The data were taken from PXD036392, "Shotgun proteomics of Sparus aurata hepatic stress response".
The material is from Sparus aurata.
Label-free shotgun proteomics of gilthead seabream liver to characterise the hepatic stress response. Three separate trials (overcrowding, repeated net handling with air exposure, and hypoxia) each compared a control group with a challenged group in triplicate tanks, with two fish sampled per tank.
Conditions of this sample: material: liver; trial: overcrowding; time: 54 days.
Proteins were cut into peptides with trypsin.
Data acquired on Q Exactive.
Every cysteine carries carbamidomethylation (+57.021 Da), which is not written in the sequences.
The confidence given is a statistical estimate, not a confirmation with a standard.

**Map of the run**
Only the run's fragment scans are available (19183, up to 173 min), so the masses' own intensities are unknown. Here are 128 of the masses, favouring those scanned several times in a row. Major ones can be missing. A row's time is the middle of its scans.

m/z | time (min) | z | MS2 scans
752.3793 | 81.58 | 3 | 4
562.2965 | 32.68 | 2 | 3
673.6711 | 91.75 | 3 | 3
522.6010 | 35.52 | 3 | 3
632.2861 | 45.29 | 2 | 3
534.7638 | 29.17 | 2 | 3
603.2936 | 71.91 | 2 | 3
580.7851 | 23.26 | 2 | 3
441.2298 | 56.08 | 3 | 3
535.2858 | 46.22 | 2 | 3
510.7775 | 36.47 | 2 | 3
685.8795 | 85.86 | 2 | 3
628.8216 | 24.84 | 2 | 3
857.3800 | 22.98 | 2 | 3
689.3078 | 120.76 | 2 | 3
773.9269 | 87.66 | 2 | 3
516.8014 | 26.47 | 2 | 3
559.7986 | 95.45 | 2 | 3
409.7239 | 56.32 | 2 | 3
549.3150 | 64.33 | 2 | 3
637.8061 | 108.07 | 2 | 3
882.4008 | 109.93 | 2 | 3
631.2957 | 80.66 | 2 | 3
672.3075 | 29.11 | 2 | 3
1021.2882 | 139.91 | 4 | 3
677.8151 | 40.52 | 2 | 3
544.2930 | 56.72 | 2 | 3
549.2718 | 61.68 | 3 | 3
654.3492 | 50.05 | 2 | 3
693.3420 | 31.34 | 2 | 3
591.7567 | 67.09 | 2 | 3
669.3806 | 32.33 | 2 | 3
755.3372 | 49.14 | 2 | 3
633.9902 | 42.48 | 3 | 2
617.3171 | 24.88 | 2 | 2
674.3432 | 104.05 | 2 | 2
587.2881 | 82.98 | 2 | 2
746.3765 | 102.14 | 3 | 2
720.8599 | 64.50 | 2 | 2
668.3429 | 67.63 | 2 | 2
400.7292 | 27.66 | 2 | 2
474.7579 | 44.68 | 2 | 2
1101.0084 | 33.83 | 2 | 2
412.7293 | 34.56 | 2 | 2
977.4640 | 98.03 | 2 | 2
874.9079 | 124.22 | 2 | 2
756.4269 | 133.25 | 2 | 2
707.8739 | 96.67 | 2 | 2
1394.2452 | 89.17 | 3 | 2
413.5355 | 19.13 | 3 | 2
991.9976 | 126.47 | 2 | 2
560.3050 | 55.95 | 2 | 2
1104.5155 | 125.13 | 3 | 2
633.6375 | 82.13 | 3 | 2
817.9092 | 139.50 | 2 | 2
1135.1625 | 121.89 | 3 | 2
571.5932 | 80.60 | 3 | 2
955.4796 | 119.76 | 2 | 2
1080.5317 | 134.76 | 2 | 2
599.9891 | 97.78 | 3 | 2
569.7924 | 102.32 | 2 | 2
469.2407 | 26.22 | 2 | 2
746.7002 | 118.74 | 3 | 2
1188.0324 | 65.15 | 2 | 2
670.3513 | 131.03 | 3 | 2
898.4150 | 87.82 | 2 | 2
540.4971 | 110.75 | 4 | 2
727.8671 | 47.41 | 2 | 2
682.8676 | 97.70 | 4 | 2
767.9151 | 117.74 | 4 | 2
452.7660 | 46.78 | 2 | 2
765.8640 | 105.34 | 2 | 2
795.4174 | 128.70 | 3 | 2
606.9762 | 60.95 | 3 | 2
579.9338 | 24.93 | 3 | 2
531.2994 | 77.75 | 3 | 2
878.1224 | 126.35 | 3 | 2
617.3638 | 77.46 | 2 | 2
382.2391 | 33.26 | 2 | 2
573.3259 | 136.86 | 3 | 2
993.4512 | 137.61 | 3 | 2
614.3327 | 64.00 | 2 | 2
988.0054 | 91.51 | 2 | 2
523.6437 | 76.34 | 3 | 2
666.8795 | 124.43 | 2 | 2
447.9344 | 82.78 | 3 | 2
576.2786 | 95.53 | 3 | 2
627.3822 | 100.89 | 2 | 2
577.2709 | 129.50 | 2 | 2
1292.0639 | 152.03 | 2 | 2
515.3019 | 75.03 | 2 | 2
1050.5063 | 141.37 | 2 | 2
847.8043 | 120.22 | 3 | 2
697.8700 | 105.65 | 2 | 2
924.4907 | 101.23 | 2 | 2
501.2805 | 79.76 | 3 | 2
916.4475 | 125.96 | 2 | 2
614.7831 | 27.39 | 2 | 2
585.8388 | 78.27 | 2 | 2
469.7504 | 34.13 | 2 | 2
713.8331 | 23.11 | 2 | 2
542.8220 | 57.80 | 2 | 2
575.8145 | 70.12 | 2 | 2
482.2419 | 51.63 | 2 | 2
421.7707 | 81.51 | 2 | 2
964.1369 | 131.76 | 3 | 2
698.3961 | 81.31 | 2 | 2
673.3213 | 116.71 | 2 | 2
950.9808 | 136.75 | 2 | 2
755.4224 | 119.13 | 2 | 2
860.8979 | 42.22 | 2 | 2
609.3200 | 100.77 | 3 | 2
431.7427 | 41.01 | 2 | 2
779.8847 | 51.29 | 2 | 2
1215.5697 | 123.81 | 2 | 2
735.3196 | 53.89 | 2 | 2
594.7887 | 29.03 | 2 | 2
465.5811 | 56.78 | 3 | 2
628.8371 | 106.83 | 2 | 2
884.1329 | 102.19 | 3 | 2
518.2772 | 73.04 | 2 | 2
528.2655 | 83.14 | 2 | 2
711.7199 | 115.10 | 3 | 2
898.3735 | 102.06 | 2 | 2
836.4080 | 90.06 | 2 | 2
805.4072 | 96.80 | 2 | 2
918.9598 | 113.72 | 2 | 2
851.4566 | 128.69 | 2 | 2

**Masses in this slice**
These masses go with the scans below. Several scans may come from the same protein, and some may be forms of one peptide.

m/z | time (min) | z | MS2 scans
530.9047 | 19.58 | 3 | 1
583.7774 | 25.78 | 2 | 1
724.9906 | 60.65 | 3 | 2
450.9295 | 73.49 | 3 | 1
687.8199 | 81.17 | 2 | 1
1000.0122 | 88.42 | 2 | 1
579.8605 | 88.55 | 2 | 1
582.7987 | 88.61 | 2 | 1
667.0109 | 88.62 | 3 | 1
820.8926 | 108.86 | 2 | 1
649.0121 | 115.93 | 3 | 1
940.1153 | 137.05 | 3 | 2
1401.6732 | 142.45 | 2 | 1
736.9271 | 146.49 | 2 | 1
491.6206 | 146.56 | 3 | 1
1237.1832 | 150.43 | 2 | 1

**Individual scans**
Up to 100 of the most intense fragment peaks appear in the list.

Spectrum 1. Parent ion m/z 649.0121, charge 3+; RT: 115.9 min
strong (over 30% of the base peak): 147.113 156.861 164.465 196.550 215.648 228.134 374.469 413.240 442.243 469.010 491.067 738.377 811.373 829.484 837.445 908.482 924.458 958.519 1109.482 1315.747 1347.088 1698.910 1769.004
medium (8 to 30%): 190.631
Explained peaks:
147.113	y1
811.373	y7
924.458	y8
738.377	b7
837.445	b8
908.482	b9
413.240	internal EVAI
First choice: GLLHSTEVAILNANYMAK, strong, 90%
Source protein: Glycine cleavage system P protein (GLDC, A0A671UM37)

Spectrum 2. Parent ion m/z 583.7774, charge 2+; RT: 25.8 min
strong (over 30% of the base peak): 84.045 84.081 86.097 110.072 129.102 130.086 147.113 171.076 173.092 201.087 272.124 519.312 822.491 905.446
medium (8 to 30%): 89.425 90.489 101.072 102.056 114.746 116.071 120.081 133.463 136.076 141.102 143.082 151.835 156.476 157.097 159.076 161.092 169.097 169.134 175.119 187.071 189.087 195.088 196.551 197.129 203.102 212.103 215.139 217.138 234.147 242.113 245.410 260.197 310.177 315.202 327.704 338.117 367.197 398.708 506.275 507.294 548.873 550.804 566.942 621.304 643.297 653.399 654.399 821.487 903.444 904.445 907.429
Explained peaks:
175.119	y1
506.275	y4
621.304	y5
907.429	y8
189.087	b2
171.076	b2-H2O
242.113	b3-H2O
161.092	a2
84.045	imm. Q-NH3
86.097	imm. L/I
101.072	imm. Q
First choice: TSASAQDSMIR, very strong, 99%
Source protein: Platelet-activating factor acetylhydrolase (PLA2G7, A0A671VME2)

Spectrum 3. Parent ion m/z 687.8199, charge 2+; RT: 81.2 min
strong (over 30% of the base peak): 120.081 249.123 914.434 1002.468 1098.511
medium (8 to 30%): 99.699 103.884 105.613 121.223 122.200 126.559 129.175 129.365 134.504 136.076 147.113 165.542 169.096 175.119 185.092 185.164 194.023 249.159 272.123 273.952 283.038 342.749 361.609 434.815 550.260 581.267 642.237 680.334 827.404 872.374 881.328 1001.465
Explained peaks:
175.119	y1
581.267	y4
680.334	y5
827.404	y6
914.434	y7
1001.465	y8
1098.511	y9
249.123	a2
185.092	internal PS
272.123	internal PSS
120.081	imm. F
136.076	imm. Y
First choice: FEPSSFVNYER, very strong, 99%
Source protein: Aconitate hydratase, mitochondrial (ACO2, A0A671U1I2)

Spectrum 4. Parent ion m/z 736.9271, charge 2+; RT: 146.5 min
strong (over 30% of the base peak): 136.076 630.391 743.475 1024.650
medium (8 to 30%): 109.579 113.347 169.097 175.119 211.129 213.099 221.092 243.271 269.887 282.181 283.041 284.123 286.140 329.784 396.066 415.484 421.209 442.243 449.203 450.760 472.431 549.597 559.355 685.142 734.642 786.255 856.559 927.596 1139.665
Explained peaks:
175.119	y1
559.355	y5
630.391	y6
743.475	y7
856.559	y8
927.596	y9
1024.650	y10
221.092	b2
449.203	b4
421.209	a4
169.097	internal PA
282.181	internal PAI
284.123	internal DPA
286.140	internal GID
136.076	imm. Y
First choice: YGIDPAIIAAIISR, very strong, 99%
Source protein: Lysozyme g (lys, B2RFG5)

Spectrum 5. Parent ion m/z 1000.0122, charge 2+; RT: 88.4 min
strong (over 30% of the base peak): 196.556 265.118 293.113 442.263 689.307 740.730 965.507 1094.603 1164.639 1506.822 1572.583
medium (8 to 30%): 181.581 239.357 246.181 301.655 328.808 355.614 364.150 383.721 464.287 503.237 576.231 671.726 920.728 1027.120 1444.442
Explained peaks:
246.181	y2
464.287	y4
965.507	y8
1164.639	y10
1506.822	y13
293.113	b2
364.150	b3
576.231	b5-H2O
689.307	b6-H2O
265.118	a2
First choice: EYAETLQAKPEFQAFVK, strong, 90%
Source protein: Apolipoprotein A-II (apoa2, A0A671WM58)

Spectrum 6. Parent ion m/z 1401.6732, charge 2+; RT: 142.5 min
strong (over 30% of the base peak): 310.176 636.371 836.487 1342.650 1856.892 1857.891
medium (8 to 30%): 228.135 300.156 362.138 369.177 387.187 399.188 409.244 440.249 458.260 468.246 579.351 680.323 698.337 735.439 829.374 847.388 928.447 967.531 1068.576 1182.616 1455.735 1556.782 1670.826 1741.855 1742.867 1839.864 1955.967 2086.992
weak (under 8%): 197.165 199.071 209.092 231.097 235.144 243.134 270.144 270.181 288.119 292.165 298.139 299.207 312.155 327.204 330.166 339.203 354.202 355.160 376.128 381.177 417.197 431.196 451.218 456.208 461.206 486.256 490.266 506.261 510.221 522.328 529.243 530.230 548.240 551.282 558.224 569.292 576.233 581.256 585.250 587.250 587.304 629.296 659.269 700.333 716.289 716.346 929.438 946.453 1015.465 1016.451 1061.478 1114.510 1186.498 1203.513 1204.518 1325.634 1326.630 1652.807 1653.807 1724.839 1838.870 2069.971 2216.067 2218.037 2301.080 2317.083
Explained peaks:
310.176	y2
409.244	y3
522.328	y4
579.351	y5
636.371	y6
735.439	y7
836.487	y8
967.531	y9
1068.576	y10
1182.616	y11
1342.650	y12
1455.735	y13
1556.782	y14
1670.826	y15
1741.855	y16
1856.892	y17
1955.967	y18
2086.992	y19
2317.083	y21
300.156	b3
387.187	b4
486.256	b5
587.304	b6
716.346	b7
847.388	b8
946.453	b9
1061.478	b10
292.165	y2-H2O
1325.634	y12-NH3
1652.807	y15-H2O
1653.807	y15-NH3
1724.839	y16-NH3
1838.870	y17-H2O
1839.864	y17-NH3
2069.971	y19-NH3
369.177	b4-H2O
468.246	b5-H2O
569.292	b6-H2O
698.337	b7-H2O
829.374	b8-H2O
928.447	b9-H2O
1114.510	b11-H2O
458.260	a5
228.135	internal GGI
231.097	internal TE
243.134	internal IE
270.181	internal GIV
312.155	internal IES-H2O
327.204	internal VGGI
330.166	internal IES
362.138	internal TEM
376.128	internal CNT
417.197	internal ESVT
461.206	internal VTEM
1326.630	y12-NH3 isotope
1742.867	y16 isotope
1857.891	y17 isotope
First choice: GIESVTEMVDANTICNTMTVGGIVYK, very strong, 99%
Source protein: Fatty acid-binding protein, liver (FABP1, A0A671V0C2)

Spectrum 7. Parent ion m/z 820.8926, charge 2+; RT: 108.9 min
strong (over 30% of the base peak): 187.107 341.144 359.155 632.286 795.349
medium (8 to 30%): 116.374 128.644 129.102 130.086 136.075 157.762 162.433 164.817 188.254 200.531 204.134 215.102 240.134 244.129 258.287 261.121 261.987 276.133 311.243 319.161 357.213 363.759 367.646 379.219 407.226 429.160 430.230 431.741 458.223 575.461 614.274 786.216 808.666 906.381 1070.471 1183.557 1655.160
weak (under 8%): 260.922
Explained peaks:
204.134	y2
319.161	y3
632.286	y6
795.349	y7
1070.471	y9
1183.557	y10
215.102	b2
359.155	b4
458.223	b5
129.102	y1-H2O
130.086	y1-NH3
614.274	y6-H2O
906.381	y8-NH3
341.144	b4-H2O
187.107	a2
430.230	a5
244.129	internal VSG
261.121	internal YP
276.133	internal FQ
357.213	internal SGVL
429.160	internal PDTD
136.075	imm. Y
First choice: DVSGVLFQYPDTDGK, very strong, 99%
Source protein: Glycine cleavage system P protein (GLDC, A0A671UM37)

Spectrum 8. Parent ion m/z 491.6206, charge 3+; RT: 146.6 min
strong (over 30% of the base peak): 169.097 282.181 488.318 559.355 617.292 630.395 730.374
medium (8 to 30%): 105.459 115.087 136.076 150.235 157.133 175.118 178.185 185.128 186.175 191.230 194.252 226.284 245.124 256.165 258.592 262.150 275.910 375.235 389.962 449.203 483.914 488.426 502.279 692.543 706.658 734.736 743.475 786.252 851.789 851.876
The same neutral mass as scan 4, in a different charge state and at about the same time. The peaks in common include that scan's b4, y1, y5, y6 and y7.
Explained peaks:
175.118	y1
262.150	y2
375.235	y3
488.318	y4
559.355	y5
630.395	y6
743.475	y7
449.203	b4
617.292	b6
730.374	b7
245.124	y2-NH3
157.133	internal AI-CO
169.097	internal PA
185.128	internal AI
256.165	internal IAA
282.181	internal PAI
136.076	imm. Y
First choice: YGIDPAIIAAIISR, very strong, 99%
Source protein: Lysozyme g (lys, B2RFG5)

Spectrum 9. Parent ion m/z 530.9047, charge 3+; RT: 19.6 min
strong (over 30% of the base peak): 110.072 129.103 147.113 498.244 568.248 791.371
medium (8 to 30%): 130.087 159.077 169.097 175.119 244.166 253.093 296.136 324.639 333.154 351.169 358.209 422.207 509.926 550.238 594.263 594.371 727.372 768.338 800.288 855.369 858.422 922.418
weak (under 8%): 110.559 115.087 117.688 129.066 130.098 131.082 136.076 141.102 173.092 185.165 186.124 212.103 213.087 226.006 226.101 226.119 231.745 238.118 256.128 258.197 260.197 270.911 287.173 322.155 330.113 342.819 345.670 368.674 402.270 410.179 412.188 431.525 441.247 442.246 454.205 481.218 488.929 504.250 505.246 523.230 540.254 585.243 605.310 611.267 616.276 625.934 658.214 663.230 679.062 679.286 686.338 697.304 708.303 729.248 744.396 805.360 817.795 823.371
Explained peaks:
147.113	y1
351.169	y3
422.207	y4
697.304	y6
768.338	y7
855.369	y8
159.077	b2
296.136	b3
454.205	b5
568.248	b6
333.154	b7++
368.674	b8++
823.371	b9
412.188	b9++
129.103	y1-H2O
130.087	y1-NH3
287.173	y3-CH4SO
358.209	y4-CH4SO
505.246	y5-CH4SO
791.371	y8-CH4SO
611.267	y12-NH3++
708.303	y14-NH3++
550.238	b6-H2O
324.639	b7-NH3++
805.360	b9-H2O
131.082	a2
540.254	a6
129.066	internal AG
141.102	internal PA-CO
169.097	internal PA
212.103	internal NP
238.118	internal PAS-H2O
256.128	internal PAS
410.179	internal HGTN
110.072	imm. H
First choice: SAHGTNPASAQM[Oxidation]AGM[Oxidation]K, very strong, 99%
Source protein: Glycine cleavage system P protein (GLDC, A0A671UM37)

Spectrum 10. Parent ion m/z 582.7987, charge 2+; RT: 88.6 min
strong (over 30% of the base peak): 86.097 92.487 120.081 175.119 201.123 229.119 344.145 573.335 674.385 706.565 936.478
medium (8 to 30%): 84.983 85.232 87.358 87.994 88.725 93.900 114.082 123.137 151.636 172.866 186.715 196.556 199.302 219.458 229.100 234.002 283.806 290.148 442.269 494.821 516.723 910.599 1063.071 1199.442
Explained peaks:
175.119	y1
290.148	y2
573.335	y5
674.385	y6
936.478	y8
229.119	b2
344.145	b3
201.123	a2
86.097	imm. L/I
120.081	imm. F
First choice: VEDFTALVDR, very strong, 99%
Source protein: Glycine cleavage system P protein (GLDC, A0A671UM37)

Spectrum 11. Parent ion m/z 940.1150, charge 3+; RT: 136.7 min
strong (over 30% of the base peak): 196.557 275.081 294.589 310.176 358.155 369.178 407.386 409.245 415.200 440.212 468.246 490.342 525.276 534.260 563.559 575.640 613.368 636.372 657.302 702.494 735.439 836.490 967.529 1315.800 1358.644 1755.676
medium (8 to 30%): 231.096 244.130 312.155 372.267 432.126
Explained peaks:
310.176	y2
409.245	y3
636.372	y6
735.439	y7
836.490	y8
1358.644	y12
369.178	b4-H2O
468.246	b5-H2O
First choice: GIESVTEMVDANTICNTM[Oxidation]TVGGIVYK, weak, 40%; or GIESVTEM[Oxidation]VDANTICNTMTVGGIVYK, very weak, 20%
Localization is not certain.
Source protein: Fatty acid-binding protein, liver (FABP1, A0A671V0C2), if the peptide is right

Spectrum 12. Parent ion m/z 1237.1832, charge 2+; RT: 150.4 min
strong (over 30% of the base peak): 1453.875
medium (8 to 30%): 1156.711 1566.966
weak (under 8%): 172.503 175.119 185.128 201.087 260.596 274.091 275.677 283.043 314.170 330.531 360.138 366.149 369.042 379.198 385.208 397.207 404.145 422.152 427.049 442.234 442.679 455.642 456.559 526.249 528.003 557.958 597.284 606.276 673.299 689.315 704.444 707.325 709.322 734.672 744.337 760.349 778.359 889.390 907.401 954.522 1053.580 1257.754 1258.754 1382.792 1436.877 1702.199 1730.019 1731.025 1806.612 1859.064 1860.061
Explained peaks:
175.119	y1
704.444	y6
1156.711	y10
1257.754	y11
1453.875	y13
1566.966	y14
1730.019	y15
1859.064	y16
201.087	b2
314.170	b3
385.208	b4
744.337	b7
907.401	b8
597.284	b6-H2O
889.390	b8-H2O
185.128	internal LA
360.138	internal TEE
404.145	internal EEY-H2O
422.152	internal EEY
1258.754	y11 isotope
1731.025	y15 isotope
1860.061	y16 isotope
First choice: AELATEEYLPVTPILEGFVILR, very strong, 99%
Source protein: 26S proteasome non-ATPase regulatory subunit 2 (PSMD2, A0A671XJV0)

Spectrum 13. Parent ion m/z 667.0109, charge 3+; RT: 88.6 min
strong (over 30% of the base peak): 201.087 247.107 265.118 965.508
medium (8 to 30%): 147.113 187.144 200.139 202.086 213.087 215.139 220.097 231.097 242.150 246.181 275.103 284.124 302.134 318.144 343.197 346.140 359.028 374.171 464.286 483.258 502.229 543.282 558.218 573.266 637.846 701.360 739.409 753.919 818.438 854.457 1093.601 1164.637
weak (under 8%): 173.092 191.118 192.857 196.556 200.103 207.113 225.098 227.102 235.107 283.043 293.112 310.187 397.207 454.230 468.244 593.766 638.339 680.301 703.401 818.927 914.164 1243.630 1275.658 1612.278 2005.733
The same neutral mass as scan 5, in a different charge state and at about the same time. Recurring here: scan 5's b2, y2, y4, y8 and y10.
Explained peaks:
147.113	y1
246.181	y2
464.286	y4
739.409	y6
965.508	y8
483.258	y8++
1093.601	y9
1164.637	y10
703.401	y12++
753.919	y13++
818.438	y14++
293.112	b2
637.846	y11-H2O++
638.339	y11-NH3++
275.103	b2-H2O
346.140	b3-H2O
265.118	a2
173.092	internal AE-CO
187.144	internal TL-CO
200.103	internal QA
200.139	internal AK
201.087	internal AE
207.113	internal YA-CO
213.087	internal ET-H2O
215.139	internal TL
227.102	internal PE
231.097	internal ET
235.107	internal YA
242.150	internal LQ
284.124	internal AET-H2O
302.134	internal AET
343.197	internal TLQ
374.171	internal PEF
502.229	internal PEFQ
573.266	internal PEFQA
First choice: EYAETLQAKPEFQAFVK, very strong, 99%
Source protein: Apolipoprotein A-II (apoa2, A0A671WM58)

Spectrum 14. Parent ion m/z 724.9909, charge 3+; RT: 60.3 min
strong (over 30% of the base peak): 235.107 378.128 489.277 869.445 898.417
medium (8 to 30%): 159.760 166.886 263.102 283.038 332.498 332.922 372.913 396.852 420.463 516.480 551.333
Explained peaks:
489.277	y5
869.445	y9
898.417	y17++
263.102	b2
378.128	b3
235.107	a2
First choice: DFDPGQDTYQHPPADGGSLR, weak, 60%
Source protein: Aconitate hydratase, mitochondrial (ACO2, A0A671U1I2), if the peptide is right

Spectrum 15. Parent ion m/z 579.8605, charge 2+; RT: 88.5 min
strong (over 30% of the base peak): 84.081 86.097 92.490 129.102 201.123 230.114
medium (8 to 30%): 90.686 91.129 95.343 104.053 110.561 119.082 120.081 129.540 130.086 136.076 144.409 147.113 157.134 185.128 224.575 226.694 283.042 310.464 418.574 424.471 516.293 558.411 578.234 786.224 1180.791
Explained peaks: none
First choice: no confident match

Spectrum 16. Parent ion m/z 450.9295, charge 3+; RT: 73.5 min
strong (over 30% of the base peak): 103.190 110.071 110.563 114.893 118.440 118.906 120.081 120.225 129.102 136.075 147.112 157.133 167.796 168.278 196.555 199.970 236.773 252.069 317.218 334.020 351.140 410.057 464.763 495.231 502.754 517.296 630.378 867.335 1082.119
Explained peaks:
147.112	y1
317.218	y3
517.296	y5
630.378	y6
495.231	b5
129.102	y1-H2O
110.071	imm. H
First choice: THNAALILAEGLK, strong, 90%
Source protein: Glycine cleavage system P protein (GLDC, A0A671UM37)

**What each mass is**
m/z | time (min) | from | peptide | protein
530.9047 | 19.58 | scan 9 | SAHGTNPASAQM[Oxidation]AGM[Oxidation]K | GLDC
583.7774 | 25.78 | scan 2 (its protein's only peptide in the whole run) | TSASAQDSMIR | PLA2G7 (rests on one peptide)
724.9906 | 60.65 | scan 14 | DFDPGQDTYQHPPADGGSLR (uncertain) | ACO2, if the peptide is right
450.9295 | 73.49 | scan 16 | THNAALILAEGLK | GLDC
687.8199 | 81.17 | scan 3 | FEPSSFVNYER | ACO2
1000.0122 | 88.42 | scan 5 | EYAETLQAKPEFQAFVK | apoa2
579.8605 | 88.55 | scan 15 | unknown | -
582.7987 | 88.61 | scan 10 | VEDFTALVDR | GLDC
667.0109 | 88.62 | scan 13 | EYAETLQAKPEFQAFVK | apoa2
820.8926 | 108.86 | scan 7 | DVSGVLFQYPDTDGK | GLDC
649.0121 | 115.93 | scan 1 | GLLHSTEVAILNANYMAK | GLDC
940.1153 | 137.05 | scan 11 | GIESVTEMVDANTICNTM[Oxidation]TVGGIVYK (only a guess) | FABP1, if the peptide is right
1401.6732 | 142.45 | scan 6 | GIESVTEMVDANTICNTMTVGGIVYK | FABP1
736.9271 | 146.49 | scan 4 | YGIDPAIIAAIISR | lys
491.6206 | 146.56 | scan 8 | YGIDPAIIAAIISR | lys
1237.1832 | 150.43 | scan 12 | AELATEEYLPVTPILEGFVILR | PSMD2

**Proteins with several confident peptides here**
- Scans 1, 7, 9, 10 and 16: 5 peptides of Glycine cleavage system P protein (GLDC, A0A671UM37). These scans cover residues 257-281, 410-422, 648-663 and 824-841 of its 1018 residues.